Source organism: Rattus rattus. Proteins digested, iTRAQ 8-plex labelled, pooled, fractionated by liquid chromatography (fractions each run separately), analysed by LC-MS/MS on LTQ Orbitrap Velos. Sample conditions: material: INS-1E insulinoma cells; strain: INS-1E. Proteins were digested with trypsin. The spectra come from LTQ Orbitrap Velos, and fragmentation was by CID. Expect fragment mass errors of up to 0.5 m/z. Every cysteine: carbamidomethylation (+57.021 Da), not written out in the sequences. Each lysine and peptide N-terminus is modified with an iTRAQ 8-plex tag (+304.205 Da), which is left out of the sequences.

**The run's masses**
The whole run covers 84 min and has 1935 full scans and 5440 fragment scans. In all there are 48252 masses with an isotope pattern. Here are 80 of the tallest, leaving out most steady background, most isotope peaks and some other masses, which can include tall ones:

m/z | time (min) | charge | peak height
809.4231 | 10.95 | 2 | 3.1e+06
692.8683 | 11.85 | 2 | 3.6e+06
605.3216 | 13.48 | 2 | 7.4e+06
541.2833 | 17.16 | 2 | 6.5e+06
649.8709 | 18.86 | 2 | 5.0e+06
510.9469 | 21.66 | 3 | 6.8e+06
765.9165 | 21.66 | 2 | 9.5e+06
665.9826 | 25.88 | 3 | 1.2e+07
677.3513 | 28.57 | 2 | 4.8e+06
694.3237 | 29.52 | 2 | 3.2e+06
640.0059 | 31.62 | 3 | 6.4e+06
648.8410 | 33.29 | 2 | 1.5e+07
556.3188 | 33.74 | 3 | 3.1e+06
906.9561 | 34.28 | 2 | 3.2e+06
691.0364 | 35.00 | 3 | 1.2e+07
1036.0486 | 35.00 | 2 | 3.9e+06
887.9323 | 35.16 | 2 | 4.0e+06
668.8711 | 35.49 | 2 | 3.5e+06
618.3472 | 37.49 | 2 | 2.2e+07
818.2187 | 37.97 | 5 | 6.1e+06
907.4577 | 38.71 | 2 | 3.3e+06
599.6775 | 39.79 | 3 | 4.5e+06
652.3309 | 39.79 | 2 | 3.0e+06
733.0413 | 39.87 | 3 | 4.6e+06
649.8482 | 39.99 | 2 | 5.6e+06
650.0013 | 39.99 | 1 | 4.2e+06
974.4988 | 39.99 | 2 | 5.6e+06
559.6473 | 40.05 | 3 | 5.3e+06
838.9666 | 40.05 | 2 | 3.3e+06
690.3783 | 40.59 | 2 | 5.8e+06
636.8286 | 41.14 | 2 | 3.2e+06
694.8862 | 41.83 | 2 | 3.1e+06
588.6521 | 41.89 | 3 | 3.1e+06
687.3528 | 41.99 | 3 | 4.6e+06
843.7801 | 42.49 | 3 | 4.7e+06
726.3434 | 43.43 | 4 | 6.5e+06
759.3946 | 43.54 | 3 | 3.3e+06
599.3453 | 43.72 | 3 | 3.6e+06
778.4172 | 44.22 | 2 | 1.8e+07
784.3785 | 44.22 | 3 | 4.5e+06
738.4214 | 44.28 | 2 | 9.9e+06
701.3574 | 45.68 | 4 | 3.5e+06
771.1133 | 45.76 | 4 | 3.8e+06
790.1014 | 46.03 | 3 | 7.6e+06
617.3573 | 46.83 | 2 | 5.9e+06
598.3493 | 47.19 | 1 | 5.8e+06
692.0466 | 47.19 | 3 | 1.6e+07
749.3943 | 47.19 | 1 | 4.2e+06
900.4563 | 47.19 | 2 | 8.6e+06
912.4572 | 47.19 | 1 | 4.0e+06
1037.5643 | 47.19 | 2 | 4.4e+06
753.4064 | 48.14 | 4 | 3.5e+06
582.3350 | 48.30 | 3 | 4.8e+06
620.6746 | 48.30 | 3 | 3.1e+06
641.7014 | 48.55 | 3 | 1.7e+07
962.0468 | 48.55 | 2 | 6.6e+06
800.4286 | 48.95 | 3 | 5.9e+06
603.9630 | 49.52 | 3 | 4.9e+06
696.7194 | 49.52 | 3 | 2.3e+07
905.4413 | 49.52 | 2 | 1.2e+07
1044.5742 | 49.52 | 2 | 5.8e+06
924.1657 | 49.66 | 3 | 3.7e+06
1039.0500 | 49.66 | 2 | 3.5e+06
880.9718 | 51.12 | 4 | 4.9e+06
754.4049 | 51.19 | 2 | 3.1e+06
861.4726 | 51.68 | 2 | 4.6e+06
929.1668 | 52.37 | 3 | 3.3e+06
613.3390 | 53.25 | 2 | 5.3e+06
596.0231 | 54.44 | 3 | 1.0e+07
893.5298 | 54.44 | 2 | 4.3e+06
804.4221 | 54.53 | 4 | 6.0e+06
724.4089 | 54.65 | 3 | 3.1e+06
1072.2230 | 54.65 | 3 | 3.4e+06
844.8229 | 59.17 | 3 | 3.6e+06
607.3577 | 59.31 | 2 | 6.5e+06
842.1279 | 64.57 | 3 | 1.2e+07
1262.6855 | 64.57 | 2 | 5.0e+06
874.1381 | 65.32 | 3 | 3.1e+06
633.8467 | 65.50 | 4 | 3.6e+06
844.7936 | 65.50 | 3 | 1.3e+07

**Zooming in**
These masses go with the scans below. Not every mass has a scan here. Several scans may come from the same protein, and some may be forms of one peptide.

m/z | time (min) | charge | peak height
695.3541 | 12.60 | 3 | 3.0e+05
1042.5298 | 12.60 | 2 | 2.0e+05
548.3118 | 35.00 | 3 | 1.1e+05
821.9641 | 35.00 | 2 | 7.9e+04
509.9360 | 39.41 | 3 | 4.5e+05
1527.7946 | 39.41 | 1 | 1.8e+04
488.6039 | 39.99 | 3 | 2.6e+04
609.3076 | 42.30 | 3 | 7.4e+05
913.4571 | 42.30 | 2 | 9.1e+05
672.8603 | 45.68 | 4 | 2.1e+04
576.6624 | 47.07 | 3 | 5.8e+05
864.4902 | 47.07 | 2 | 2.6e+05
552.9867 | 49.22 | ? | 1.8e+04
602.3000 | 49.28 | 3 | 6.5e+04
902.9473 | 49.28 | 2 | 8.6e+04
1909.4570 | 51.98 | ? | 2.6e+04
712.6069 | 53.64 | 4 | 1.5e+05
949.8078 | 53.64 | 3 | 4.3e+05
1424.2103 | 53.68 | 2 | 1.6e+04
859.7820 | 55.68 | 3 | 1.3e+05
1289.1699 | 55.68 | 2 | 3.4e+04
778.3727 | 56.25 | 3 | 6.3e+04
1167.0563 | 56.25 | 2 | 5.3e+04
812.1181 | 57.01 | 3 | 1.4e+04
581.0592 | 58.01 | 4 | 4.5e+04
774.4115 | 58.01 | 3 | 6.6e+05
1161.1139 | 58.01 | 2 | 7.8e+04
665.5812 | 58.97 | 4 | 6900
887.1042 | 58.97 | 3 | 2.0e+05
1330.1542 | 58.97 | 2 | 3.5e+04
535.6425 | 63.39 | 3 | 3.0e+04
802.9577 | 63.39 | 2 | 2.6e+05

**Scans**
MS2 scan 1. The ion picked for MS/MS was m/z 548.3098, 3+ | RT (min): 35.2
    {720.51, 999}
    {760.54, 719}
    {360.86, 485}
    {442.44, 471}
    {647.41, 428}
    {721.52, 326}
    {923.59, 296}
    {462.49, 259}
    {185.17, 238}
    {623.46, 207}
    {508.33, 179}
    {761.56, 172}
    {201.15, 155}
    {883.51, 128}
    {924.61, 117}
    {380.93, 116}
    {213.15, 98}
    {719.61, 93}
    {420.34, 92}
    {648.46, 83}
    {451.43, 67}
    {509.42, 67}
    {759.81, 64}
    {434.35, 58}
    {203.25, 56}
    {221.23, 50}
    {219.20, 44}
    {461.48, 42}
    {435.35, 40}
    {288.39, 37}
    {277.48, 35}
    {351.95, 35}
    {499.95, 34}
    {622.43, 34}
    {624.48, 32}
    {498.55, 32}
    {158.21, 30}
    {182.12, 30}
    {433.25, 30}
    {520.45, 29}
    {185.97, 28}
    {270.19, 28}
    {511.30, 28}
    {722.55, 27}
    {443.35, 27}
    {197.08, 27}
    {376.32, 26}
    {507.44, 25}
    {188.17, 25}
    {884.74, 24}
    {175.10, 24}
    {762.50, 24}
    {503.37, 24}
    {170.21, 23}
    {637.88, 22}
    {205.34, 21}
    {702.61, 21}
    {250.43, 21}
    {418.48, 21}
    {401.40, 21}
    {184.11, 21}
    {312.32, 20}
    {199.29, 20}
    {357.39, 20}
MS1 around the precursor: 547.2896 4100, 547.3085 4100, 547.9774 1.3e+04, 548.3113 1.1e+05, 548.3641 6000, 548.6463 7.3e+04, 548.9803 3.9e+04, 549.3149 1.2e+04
Possible peptides:
1. DQVIYPDGK - high, 99%
Fragment assignments: y_3^2+ 312.32 | y_4^2+ 360.86 | b_4^2+ 380.93 | b_1 420.34 | y_5^2+ 442.44 | y_1 451.43 | b_5^2+ 462.49 | y_2 508.33 | y_2 13C 509.42 | a_2 520.45 | y_3 623.46 | y_3 13C 624.48 | b_3 647.41 | b_3 13C 648.46 | y_4 720.51 | y_4 13C 721.52 | b_4 760.54 | b_4 13C 761.56 | y_5 883.51 | b_5 923.59 | b_5 13C 924.61

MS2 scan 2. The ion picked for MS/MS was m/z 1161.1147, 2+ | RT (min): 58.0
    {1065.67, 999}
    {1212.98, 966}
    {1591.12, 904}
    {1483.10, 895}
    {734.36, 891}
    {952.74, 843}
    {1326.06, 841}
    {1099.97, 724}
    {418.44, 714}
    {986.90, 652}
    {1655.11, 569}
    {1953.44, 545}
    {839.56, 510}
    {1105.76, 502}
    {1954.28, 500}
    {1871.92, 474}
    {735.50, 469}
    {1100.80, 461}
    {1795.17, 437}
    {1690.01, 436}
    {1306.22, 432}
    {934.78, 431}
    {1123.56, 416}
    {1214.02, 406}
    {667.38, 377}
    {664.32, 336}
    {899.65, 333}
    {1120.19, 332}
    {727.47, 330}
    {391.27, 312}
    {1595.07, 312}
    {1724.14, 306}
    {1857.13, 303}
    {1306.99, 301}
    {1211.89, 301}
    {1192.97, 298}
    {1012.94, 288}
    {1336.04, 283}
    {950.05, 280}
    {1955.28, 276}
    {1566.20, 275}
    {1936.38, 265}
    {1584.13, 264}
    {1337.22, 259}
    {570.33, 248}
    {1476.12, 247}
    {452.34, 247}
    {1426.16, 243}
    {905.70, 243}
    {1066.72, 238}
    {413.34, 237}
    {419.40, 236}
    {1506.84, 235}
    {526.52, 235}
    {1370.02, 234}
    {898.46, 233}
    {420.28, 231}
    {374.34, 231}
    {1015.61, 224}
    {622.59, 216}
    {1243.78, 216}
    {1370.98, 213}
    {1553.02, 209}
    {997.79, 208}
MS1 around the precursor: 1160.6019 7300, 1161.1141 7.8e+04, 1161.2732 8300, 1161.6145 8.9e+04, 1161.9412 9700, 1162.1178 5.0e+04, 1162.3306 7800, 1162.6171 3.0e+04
Possible peptides:
1. CSDATLLSSLLEEM(ox)K - high, 98%
Fragment assignments: b_3 667.38 | y_3 727.47 | b_5 839.56 | b_6 952.74 | b_7 1065.67 | b_7 13C 1066.72 | y_9 1370.02 | y_9 13C 1370.98 | y_10 1483.10 | y_11 1584.13 | b_12 1595.07 | y_12 1655.11 | b_13 1724.14 | y_14 1857.13

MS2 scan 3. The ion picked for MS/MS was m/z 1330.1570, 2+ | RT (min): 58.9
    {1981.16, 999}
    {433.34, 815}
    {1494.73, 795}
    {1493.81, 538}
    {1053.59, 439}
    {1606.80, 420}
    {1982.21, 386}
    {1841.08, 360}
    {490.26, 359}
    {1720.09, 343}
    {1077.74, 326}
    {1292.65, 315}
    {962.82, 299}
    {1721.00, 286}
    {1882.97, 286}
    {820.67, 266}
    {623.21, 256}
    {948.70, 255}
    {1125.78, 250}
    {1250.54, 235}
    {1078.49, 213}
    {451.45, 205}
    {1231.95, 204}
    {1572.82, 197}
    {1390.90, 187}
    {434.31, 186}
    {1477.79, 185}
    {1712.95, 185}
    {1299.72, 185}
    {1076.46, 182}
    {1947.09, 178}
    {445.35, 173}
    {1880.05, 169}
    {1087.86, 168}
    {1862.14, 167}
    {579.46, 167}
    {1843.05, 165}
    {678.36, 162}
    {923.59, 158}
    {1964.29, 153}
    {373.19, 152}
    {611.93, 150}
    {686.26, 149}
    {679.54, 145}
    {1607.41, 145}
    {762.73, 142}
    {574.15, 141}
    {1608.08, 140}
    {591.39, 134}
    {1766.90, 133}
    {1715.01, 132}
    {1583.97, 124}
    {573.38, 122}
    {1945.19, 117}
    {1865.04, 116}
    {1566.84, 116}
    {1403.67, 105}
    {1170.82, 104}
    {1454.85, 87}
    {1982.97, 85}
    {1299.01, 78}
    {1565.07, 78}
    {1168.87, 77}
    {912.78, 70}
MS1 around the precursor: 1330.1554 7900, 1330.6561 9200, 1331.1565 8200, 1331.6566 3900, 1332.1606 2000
Possible peptides:
1. QFVTCILCQEEQEVTVESR - high, 99%
Fragment assignments: y_3-H2O 373.19 | b_1 433.34 | b_1 13C 434.31 | y_4 490.26 | y_5-H2O 573.38 | y_5 591.39 | b_4-H2O 762.73 | a_5 912.78 | b_5-NH3 923.59 | b_6 1053.59 | y_9 1076.46 | a_8 1299.01 | b_9 1454.85 | y_12 1493.81 | b_10-NH3 1566.84 | b_10 1583.97 | y_13 1606.80 | b_11 1712.95 | y_14 1720.09 | y_14 13C 1721.00 | b_12 1841.08 | y_15 1880.05 | y_16 1981.16 | y_16 13C 1982.21

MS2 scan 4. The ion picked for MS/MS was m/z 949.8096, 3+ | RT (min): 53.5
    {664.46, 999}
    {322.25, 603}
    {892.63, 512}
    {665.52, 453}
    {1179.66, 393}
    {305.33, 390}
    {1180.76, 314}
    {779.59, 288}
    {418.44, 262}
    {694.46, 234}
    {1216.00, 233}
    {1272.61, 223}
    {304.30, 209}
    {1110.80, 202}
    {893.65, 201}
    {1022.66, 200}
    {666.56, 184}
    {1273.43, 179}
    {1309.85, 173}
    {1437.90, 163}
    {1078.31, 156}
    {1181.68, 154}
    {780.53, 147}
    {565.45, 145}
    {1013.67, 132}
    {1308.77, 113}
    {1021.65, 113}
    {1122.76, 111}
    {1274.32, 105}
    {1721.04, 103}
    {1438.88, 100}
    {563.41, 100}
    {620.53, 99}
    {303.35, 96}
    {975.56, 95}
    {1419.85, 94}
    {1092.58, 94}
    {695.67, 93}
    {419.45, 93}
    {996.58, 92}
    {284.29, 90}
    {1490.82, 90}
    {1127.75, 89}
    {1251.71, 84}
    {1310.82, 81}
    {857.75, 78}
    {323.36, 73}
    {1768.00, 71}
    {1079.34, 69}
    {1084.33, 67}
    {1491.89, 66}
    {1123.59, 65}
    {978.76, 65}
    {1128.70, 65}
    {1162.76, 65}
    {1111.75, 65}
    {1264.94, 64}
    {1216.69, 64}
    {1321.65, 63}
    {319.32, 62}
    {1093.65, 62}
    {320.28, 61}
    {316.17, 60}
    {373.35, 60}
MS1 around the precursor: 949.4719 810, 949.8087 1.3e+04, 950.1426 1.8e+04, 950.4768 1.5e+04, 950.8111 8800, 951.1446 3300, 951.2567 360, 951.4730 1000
Possible peptides:
1. LFEYRNPGEEEGTEIDTLQFR - high, 99%
Fragment assignments: y_2-H2O 304.30 | y_2-NH3 305.33 | y_2 322.25 | b_1 418.44 | b_1 13C 419.45 | y_4 563.41 | b_2 565.45 | y_5 664.46 | y_5 13C 665.52 | b_3 694.46 | y_6 779.59 | y_6 13C 780.53 | b_4 857.75 | y_7 892.63 | y_7 13C 893.65 | b_14^2+ 978.76 | b_5 1013.67 | y_8 1021.65 | b_16^2+ 1092.58 | y_9 1122.76 | y_9 13C 1123.59 | b_6 1127.75 | b_6 13C 1128.70 | y_10 1179.66 | y_10 13C 1180.76 | y_20^2+ 1216.00 | y_11 1308.77 | y_12 1437.90 | y_12 13C 1438.88

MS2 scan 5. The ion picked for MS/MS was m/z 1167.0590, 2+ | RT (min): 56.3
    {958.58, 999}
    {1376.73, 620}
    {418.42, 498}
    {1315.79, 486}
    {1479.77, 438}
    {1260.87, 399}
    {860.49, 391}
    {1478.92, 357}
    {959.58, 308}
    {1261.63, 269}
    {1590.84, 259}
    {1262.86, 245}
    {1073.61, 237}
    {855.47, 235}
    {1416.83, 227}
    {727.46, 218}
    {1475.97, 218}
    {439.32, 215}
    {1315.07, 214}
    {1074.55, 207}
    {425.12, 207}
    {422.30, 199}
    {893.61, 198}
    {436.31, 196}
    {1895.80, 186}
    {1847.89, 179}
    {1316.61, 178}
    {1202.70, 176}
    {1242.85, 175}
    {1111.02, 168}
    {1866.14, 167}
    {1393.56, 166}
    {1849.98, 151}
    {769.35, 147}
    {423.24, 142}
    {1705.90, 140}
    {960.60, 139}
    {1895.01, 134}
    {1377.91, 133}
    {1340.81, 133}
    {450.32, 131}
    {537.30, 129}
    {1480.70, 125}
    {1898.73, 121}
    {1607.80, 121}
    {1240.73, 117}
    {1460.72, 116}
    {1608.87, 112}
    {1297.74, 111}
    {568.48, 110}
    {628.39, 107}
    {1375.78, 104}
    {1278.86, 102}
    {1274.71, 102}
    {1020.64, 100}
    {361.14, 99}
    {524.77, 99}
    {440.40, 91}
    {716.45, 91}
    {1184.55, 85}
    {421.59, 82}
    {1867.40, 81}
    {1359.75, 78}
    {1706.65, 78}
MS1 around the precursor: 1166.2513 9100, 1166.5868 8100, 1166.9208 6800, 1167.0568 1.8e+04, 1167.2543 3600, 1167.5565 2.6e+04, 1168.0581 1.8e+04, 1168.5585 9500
Possible peptides:
1. YCVQYLEDVGSFEYTR - high, 99%
Fragment assignments: y_3-NH3 422.30 | y_3 439.32 | y_9^2+ 537.30 | y_4 568.48 | b_2 628.39 | b_3 727.46 | b_4 855.47 | y_8 958.58 | y_8 13C 959.58 | y_9 1073.61 | y_10 1202.70 | b_7-H2O 1242.85 | b_7 1260.87 | y_11-H2O 1297.74 | y_11 1315.79 | y_11 13C 1316.61 | b_8 1375.78 | y_12 1478.92 | a_11 1590.84 | y_14 1705.90 | y_15-H2O 1847.89 | b_13 1895.01

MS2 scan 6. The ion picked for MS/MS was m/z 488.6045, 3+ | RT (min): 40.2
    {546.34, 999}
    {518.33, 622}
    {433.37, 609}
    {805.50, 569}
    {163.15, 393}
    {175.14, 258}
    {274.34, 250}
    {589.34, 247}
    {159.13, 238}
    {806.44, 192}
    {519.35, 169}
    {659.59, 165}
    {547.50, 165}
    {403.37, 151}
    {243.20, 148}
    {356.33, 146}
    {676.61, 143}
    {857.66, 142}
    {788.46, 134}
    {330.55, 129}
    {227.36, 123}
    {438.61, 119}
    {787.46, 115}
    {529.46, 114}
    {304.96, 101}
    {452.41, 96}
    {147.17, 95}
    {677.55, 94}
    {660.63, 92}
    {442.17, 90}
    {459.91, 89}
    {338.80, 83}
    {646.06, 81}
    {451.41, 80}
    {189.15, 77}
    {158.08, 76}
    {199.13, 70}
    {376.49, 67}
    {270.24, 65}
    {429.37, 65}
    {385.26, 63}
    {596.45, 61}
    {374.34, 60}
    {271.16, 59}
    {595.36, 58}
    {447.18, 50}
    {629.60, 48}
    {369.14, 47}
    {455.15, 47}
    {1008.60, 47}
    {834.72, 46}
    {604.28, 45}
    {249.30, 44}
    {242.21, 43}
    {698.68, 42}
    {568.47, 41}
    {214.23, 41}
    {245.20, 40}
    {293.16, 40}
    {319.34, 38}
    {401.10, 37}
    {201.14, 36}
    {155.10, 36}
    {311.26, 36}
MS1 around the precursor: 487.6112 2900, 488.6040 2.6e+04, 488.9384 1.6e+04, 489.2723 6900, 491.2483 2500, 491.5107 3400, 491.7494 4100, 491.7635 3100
Possible peptides:
1. QLIESADEVR - high, 99%
Fragment assignments: y_1-NH3 158.08 | y_1 175.14 | y_2 274.34 | b_3^2+ or y_6-NH3^2+ 330.55 | y_6^2+ 338.80 | y_3-H2O 385.26 | y_3 or y_7^2+ 403.37 | b_5-H2O^2+ 429.37 | b_1 433.37 | b_5^2+ 438.61 | y_8^2+ 459.91 | y_4 518.33 | y_4 13C 519.35 | b_2-NH3 529.46 | b_2 546.34 | b_2 13C 547.50 | y_5 589.34 | b_3 659.59 | b_3 13C 660.63 | y_6 676.61 | y_7-H2O 787.46 | b_4 or y_7-NH3 788.46 | y_7 805.50 | y_7 13C 806.44 | b_5-H2O 857.66

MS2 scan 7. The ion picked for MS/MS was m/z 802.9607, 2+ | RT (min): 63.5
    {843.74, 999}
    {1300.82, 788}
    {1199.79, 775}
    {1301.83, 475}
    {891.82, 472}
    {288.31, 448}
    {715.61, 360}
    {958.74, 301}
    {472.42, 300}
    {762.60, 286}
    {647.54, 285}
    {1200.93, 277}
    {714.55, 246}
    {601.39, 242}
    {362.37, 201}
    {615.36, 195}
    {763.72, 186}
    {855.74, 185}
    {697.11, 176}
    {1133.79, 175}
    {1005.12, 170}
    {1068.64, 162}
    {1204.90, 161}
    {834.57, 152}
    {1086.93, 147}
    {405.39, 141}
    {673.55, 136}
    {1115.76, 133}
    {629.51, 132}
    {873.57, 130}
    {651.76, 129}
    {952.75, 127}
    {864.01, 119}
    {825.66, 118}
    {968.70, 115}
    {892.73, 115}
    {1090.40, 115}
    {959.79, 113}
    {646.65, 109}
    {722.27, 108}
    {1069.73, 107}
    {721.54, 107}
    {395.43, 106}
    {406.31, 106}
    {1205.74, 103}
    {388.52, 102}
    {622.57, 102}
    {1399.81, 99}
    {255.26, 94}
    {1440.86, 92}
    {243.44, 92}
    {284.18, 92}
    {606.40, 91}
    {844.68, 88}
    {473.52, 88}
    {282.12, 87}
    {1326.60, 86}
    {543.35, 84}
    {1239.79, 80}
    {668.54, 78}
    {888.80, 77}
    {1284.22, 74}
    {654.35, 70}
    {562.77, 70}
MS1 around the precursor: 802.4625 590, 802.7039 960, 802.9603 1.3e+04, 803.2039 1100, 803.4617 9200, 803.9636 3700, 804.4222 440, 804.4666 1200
Possible peptides:
1. TLQDEIEAILR - high, 99%
Fragment assignments: y_2 288.31 | y_4 472.42 | y_4 13C 473.52 | y_5 601.39 | b_3-H2O 629.51 | b_3 647.54 | y_6 714.55 | b_4 762.60 | y_7-H2O 825.66 | y_7 843.74 | y_7 13C 844.68 | b_5-H2O 873.57 | b_5 891.82 | b_5 13C 892.73 | y_8 958.74 | y_8 13C 959.79 | y_9-H2O 1068.64 | y_9-H2O 13C 1069.73 | y_9 1086.93 | b_7-H2O 1115.76 | b_7 1133.79 | y_10 1199.79 | y_10 13C 1200.93 | b_8 1204.90 | b_8 13C 1205.74 | b_9-NH3 1300.82 | b_9-NH3 13C 1301.83

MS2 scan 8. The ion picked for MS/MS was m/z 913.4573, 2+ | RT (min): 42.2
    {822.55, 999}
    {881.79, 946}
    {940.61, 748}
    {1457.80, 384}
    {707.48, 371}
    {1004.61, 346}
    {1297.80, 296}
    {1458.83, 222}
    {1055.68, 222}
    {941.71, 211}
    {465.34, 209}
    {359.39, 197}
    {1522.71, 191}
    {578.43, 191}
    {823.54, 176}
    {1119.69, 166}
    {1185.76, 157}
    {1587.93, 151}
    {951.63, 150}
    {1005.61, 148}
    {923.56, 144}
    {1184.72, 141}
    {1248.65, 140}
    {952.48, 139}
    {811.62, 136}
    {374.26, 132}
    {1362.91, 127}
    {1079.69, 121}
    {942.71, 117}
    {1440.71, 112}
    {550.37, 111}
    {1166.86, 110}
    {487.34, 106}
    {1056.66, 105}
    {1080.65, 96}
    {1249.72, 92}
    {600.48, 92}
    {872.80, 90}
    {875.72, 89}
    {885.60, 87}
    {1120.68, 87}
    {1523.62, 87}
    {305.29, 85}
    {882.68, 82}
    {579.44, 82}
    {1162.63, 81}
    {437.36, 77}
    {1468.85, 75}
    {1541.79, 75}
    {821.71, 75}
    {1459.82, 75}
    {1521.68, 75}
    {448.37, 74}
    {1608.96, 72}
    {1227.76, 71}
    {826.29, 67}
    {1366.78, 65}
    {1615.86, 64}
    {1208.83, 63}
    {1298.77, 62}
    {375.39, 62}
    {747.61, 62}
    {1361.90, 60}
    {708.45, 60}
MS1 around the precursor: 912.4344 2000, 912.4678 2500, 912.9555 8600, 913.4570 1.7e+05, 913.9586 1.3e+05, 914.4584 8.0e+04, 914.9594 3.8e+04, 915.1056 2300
Possible peptides:
1. CLEDEQM(ox)LQAIR - high, 99%
Fragment assignments: y_3 359.39 | y_6^2+ 374.26 | a_1 437.36 | b_1 465.34 | y_4 487.34 | a_2 550.37 | b_2 578.43 | b_2 13C 579.44 | y_5 600.48 | b_3 707.48 | b_3 13C 708.45 | y_6 747.61 | b_4 822.55 | b_4 13C 823.54 | y_7 875.72 | a_5 923.56 | b_5 951.63 | y_8 1004.61 | y_8 13C 1005.61 | b_6 1079.69 | b_6 13C 1080.65 | y_9 1119.69 | y_9 13C 1120.68 | y_10 1248.65 | y_10 13C 1249.72 | y_11 1361.90 | b_10-NH3 1521.68

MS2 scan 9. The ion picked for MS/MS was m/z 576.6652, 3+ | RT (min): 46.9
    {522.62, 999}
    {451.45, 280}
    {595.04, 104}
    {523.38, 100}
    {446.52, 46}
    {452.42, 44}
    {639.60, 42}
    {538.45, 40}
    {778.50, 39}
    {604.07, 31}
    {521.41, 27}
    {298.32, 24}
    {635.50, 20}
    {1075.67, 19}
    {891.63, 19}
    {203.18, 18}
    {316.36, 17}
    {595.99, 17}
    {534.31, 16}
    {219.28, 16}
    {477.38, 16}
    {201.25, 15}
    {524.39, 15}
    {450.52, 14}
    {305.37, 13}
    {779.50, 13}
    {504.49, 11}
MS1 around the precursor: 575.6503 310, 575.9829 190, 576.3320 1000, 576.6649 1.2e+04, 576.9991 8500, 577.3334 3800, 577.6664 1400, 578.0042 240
Possible peptides:
1. GDGPFIDSLAK - high, 99%
Fragment assignments: b_6^2+ 446.52 | y_1 451.45 | y_1 13C 452.42 | b_2 477.38 | y_2 522.62 | b_8-H2O^2+ 538.45 | b_9-H2O^2+ 595.04 | b_9^2+ 604.07 | y_3 635.50 | b_10^2+ 639.60 | b_5 778.50 | b_5 13C 779.50 | b_6 891.63

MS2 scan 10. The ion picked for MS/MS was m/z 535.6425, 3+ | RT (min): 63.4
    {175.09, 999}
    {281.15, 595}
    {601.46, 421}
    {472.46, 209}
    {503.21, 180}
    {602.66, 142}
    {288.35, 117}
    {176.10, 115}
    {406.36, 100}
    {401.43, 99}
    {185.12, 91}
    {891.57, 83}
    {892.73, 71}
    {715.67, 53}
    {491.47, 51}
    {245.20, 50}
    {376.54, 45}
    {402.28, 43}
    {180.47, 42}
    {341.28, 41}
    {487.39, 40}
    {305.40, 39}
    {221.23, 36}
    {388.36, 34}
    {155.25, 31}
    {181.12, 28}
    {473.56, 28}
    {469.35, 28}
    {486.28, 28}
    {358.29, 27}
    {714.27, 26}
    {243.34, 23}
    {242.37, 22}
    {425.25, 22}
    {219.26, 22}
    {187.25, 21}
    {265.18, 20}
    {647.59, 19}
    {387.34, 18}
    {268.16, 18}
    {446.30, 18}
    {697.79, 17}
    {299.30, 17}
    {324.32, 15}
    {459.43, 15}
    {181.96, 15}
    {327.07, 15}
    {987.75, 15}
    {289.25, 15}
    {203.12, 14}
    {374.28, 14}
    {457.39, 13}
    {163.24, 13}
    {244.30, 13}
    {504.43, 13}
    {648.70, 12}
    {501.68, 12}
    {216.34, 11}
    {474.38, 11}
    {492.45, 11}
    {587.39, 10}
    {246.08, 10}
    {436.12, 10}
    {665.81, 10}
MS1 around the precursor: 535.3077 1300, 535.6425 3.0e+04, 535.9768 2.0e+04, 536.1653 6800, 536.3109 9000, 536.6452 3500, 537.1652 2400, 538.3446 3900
The same neutral mass as scan 7, at another charge and at about the same time. Shared peaks include that scan's b_5, y_2, y_4 and y_5.
Possible peptides:
1. TLQDEIEAILR - high, 99%
Fragment assignments: y_1 175.09 | y_2 288.35 | y_3 401.43 | b_1 406.36 | y_4 472.46 | y_4 13C 473.56 | a_2 491.47 | b_6^2+ 503.21 | y_5 601.46 | y_5 13C 602.66 | b_5 891.57

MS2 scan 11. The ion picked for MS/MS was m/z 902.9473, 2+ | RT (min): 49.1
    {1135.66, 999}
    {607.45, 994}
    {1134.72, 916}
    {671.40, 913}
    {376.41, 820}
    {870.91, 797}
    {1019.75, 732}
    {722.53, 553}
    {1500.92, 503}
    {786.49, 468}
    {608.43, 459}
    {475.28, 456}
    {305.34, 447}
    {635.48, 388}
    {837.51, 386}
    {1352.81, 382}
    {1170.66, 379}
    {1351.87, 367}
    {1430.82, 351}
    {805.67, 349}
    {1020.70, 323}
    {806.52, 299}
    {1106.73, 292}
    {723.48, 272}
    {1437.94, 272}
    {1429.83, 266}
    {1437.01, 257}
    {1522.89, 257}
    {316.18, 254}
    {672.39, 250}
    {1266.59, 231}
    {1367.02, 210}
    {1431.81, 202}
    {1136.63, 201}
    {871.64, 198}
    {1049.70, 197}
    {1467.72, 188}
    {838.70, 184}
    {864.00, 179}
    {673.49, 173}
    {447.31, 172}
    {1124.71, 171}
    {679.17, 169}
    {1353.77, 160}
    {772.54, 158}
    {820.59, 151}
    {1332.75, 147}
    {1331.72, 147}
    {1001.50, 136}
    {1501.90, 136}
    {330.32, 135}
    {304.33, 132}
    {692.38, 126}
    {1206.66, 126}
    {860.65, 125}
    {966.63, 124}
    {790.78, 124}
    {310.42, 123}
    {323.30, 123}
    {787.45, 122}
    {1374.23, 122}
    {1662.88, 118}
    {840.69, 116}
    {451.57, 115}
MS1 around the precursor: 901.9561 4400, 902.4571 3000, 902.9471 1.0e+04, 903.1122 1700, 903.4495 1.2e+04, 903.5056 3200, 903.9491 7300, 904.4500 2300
Possible peptides:
1. AVCGLVDDYSM(ox)VR - high, 99%
Fragment assignments: b_1 376.41 | a_2 447.31 | y_7^2+ 451.57 | a_3 607.45 | b_3 635.48 | y_5 671.40 | y_5 13C 672.39 | b_4 692.38 | y_6 786.49 | y_6 13C 787.45 | b_5 805.67 | b_7 1019.75 | b_7 13C 1020.70 | a_8 1106.73 | b_8 1134.72 | y_10 1170.66 | y_12 1429.83

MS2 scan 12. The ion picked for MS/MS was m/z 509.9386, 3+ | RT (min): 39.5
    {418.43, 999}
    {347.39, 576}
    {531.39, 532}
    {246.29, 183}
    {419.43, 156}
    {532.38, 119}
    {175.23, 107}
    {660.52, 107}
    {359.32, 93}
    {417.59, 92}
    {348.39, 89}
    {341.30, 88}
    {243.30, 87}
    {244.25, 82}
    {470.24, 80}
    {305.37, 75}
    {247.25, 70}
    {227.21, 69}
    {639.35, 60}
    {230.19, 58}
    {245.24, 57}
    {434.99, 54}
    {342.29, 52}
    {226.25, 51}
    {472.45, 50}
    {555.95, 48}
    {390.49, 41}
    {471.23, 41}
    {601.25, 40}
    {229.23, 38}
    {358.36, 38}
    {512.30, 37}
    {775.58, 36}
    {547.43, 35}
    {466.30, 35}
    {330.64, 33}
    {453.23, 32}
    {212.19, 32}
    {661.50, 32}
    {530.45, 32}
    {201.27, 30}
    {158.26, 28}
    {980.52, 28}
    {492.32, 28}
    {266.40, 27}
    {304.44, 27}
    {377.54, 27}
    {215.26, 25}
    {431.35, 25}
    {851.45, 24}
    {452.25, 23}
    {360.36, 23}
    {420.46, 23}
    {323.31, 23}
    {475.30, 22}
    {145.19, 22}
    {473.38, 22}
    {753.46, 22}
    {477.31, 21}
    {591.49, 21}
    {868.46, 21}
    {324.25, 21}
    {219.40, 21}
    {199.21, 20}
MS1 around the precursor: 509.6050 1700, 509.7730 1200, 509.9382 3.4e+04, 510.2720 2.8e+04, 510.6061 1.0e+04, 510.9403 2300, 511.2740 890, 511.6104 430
Possible peptides:
1. LIEDNEYTAR - fairly high, 85%
2. IIEDNEYTAR - very low, 10%
Fragment assignments under the best match: y_1 175.23 | y_2-NH3 229.23 | y_2 246.29 | y_3 347.39 | a_1 390.49 | b_1 418.43 | b_1 13C 419.43 | y_7^2+ 434.99 | y_4-H2O 492.32 | b_2 531.39 | b_2 13C 532.38 | y_9^2+ 555.95 | b_7^2+ 591.49 | y_5 639.35 | b_3 660.52 | b_3 13C 661.50 | y_6 753.46 | b_4 775.58 | y_7 868.46

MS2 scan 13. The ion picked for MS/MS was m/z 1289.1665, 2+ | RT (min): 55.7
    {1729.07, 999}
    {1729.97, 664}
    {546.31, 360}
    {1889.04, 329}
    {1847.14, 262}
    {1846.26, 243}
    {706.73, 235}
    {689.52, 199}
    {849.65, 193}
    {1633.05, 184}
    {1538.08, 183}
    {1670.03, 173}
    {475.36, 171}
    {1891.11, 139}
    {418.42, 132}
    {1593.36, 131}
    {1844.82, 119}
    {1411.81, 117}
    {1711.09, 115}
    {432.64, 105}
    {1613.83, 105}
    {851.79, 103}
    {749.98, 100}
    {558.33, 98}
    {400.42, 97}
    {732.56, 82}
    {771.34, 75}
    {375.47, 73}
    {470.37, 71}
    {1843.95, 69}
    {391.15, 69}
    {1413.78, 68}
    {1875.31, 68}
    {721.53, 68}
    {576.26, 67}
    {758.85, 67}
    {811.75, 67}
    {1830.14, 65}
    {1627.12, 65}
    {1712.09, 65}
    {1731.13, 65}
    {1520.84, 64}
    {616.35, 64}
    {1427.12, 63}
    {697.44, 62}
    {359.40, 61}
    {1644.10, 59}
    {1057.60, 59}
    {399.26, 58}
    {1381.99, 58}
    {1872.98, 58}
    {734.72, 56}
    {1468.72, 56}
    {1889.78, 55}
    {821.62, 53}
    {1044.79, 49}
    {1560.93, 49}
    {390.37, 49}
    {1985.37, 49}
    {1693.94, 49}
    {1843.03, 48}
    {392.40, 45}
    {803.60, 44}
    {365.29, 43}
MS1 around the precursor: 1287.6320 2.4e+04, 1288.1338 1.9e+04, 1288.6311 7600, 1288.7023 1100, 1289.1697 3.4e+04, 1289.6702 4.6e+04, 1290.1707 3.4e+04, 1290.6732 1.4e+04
Possible peptides:
1. ITGLCPYGPQEILVADEQNR - fairly high, 90%
Fragment assignments: a_1 390.37 | y_3-H2O 399.26 | y_3-NH3 400.42 | b_1 418.42 | y_4 546.31 | b_3-H2O 558.33 | b_4 689.52 | y_12-H2O^2+ 697.44 | y_12^2+ 706.73 | y_6 732.56 | a_5 821.62 | b_5 849.65 | y_9 1057.60 | y_12 1411.81 | y_13 1468.72 | b_11 1520.84 | y_14-H2O 1613.83 | y_15-H2O 1711.09 | y_15 1729.07 | y_15 13C 1729.97 | b_14 1846.26 | b_14 13C 1847.14 | y_16 1889.04

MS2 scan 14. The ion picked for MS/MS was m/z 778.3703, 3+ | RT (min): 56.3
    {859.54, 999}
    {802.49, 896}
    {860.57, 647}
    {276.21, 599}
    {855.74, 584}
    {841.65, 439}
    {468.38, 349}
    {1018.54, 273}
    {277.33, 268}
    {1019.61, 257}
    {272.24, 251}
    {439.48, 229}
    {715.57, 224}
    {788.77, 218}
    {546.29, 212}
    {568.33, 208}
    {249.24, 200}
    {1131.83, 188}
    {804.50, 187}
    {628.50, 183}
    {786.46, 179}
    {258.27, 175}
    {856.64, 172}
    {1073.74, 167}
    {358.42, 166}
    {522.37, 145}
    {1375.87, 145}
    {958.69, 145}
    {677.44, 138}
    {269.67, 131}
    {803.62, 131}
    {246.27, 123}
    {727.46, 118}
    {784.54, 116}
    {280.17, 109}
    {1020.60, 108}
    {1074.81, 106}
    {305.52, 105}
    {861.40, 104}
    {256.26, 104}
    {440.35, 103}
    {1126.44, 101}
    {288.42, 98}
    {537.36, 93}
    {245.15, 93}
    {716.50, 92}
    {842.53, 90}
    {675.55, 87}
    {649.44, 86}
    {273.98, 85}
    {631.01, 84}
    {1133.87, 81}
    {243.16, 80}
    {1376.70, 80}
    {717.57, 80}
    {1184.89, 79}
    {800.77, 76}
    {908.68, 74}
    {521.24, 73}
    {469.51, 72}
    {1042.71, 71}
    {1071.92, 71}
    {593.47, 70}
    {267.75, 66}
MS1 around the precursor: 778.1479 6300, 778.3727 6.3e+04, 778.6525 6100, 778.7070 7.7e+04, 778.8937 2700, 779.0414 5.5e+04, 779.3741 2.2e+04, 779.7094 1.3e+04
The same neutral mass as scan 5, at another charge and at about the same time. Shared peaks include scan 5's b_3, b_4, b_8, y_3, y_4, y_8, y_9 and y_9^2+.
Possible peptides:
1. YCVQYLEDVGSFEYTR - high, 99%
Fragment assignments: y_2-H2O 258.27 | y_2 276.21 | y_5^2+ 358.42 | y_3 439.48 | b_1 468.38 | b_1 13C 469.51 | y_9^2+ 537.36 | y_4 568.33 | b_2 628.50 | y_5 715.57 | y_5 13C 716.50 | b_3 727.46 | y_6-H2O 784.54 | y_6 802.49 | y_6 13C 803.62 | b_4 855.74 | b_4 13C 856.64 | y_7 859.54 | y_7 13C 860.57 | y_8 958.69 | b_5 1018.54 | y_9 1073.74 | y_9 13C 1074.81 | b_6 1131.83 | b_8 1375.87 | b_8 13C 1376.70

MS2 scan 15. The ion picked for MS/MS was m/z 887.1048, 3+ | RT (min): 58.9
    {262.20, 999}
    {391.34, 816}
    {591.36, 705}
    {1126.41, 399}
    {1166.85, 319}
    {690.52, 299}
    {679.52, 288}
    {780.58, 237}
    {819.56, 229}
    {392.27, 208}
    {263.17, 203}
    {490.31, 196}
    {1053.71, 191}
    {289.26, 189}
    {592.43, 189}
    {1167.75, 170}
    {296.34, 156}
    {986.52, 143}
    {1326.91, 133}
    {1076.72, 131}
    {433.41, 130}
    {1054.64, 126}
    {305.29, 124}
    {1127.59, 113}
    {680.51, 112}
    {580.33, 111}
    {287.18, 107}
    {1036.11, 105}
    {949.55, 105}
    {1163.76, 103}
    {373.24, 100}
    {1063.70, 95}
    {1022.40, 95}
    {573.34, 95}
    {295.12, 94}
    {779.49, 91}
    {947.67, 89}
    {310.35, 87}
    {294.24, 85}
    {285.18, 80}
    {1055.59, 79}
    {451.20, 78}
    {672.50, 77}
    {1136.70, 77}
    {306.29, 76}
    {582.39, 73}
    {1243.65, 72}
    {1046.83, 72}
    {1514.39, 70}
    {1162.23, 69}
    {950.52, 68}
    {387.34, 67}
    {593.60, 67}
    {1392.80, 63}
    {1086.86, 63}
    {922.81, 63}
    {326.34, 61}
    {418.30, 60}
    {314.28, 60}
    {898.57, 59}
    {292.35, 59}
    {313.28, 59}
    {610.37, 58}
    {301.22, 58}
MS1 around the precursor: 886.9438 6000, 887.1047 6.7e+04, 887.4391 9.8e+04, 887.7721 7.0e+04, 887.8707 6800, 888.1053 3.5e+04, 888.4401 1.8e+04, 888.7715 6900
The same neutral mass as scan 3, at another charge and at about the same time. Shared peaks include that scan's b_1, b_6, y_4 and y_5.
Possible peptides:
1. QFVTCILCQEEQEVTVESR - high, 99%
Fragment assignments: y_2 262.20 | y_5^2+ 296.34 | y_3-H2O 373.24 | y_3 391.34 | y_3 13C 392.27 | b_1 433.41 | y_4 490.31 | y_5-H2O 573.34 | b_2 580.33 | y_5 591.36 | y_5 13C 592.43 | y_6-H2O 672.50 | b_3 679.52 | b_3 13C 680.51 | y_6 690.52 | b_4 780.58 | y_7 819.56 | y_8 947.67 | b_6 1053.71 | b_6 13C 1054.64 | y_9 or b_15-H2O^2+ 1076.72 | b_16-H2O^2+ 1126.41 | b_7 1166.85 | b_7 13C 1167.75 | b_8 1326.91

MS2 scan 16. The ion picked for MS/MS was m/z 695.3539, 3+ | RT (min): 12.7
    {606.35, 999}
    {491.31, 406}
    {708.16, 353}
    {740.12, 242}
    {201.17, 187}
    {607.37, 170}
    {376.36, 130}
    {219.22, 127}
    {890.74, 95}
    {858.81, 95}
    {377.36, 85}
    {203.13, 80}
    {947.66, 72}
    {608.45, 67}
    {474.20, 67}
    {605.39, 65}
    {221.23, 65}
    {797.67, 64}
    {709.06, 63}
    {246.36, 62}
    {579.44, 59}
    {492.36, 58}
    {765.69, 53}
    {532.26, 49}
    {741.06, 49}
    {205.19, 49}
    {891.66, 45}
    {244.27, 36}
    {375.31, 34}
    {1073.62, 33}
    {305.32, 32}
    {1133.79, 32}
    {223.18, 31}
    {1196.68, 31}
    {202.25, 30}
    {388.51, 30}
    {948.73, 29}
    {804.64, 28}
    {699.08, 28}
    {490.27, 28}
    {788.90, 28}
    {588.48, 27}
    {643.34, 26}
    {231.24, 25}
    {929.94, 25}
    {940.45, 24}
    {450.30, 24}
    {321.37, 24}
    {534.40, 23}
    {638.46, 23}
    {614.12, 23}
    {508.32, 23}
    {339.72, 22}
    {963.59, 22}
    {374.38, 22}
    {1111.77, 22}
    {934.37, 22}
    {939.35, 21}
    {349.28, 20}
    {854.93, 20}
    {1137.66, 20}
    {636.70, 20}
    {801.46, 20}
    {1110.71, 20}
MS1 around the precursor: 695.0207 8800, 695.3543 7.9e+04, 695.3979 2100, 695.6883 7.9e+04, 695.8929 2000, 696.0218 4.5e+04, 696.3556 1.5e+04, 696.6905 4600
Possible peptides:
1. ADDPTM(ox)GEGPDKAR - high, 99%
Fragment assignments: b_1 376.36 | b_2 491.31 | b_2 13C 492.36 | b_3 606.35 | b_3 13C 607.37 | y_11^2+ 740.12 | y_12^2+ 797.67 | b_5 804.64 | y_13^2+ 854.93 | y_5 890.74 | y_5 13C 891.66 | y_6 947.66 | y_6 13C 948.73 | y_8 1133.79 | b_8 1137.66

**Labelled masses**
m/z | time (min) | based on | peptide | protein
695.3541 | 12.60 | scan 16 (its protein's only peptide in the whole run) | ADDPTM(ox)GEGPDKAR | Stxbp1 (rests on one peptide)
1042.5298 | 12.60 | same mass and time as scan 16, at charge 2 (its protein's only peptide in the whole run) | ADDPTM(ox)GEGPDKAR | Stxbp1 (rests on one peptide)
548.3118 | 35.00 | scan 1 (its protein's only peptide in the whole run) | DQVIYPDGK | Abcd3 (rests on one peptide)
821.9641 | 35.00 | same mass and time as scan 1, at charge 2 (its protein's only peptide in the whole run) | DQVIYPDGK | Abcd3 (rests on one peptide)
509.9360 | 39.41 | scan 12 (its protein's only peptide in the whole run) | LIEDNEYTAR | Src (or a close relative) (rests on one peptide)
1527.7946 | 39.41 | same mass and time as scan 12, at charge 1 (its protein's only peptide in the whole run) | LIEDNEYTAR | Src (or a close relative) (rests on one peptide)
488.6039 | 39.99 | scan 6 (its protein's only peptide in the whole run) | QLIESADEVR | Taf1 (rests on one peptide)
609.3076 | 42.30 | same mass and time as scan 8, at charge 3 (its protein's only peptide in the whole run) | CLEDEQM(ox)LQAIR | Mtmr7 (rests on one peptide)
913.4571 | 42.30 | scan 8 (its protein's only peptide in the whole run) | CLEDEQM(ox)LQAIR | Mtmr7 (rests on one peptide)
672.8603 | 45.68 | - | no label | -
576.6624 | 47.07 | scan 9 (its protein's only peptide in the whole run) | GDGPFIDSLAK | Arpin (rests on one peptide)
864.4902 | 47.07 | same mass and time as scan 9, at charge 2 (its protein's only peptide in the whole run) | GDGPFIDSLAK | Arpin (rests on one peptide)
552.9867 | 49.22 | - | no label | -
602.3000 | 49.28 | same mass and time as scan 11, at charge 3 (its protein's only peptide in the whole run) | AVCGLVDDYSM(ox)VR | Gpn3 (rests on one peptide)
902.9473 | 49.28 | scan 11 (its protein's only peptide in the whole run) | AVCGLVDDYSM(ox)VR | Gpn3 (rests on one peptide)
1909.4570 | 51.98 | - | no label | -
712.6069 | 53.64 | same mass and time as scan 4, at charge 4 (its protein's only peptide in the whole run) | LFEYRNPGEEEGTEIDTLQFR | Polr1c (rests on one peptide)
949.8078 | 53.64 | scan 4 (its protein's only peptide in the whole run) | LFEYRNPGEEEGTEIDTLQFR | Polr1c (rests on one peptide)
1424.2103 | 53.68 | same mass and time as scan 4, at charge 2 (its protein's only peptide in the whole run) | LFEYRNPGEEEGTEIDTLQFR | Polr1c (rests on one peptide)
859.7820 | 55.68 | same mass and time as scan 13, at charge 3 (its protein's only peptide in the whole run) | ITGLCPYGPQEILVADEQNR | Trim56 (rests on one peptide)
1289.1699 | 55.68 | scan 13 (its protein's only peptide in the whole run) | ITGLCPYGPQEILVADEQNR | Trim56 (rests on one peptide)
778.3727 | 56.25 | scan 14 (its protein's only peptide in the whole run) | YCVQYLEDVGSFEYTR | Ggps1 (rests on one peptide)
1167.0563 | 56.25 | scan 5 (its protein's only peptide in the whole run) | YCVQYLEDVGSFEYTR | Ggps1 (rests on one peptide)
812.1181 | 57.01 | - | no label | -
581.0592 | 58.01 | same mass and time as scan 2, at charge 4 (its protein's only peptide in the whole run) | CSDATLLSSLLEEM(ox)K | Ap3d1 (rests on one peptide)
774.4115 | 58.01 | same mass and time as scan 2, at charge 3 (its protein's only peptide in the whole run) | CSDATLLSSLLEEM(ox)K | Ap3d1 (rests on one peptide)
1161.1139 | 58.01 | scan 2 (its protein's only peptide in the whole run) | CSDATLLSSLLEEM(ox)K | Ap3d1 (rests on one peptide)
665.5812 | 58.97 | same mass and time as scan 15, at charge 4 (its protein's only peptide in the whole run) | QFVTCILCQEEQEVTVESR | Ubr2 (rests on one peptide)
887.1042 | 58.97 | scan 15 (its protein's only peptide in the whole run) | QFVTCILCQEEQEVTVESR | Ubr2 (rests on one peptide)
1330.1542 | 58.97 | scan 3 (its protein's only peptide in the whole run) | QFVTCILCQEEQEVTVESR | Ubr2 (rests on one peptide)
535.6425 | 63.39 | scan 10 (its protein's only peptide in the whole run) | TLQDEIEAILR | Mtr (rests on one peptide)
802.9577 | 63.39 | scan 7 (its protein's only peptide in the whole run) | TLQDEIEAILR | Mtr (rests on one peptide)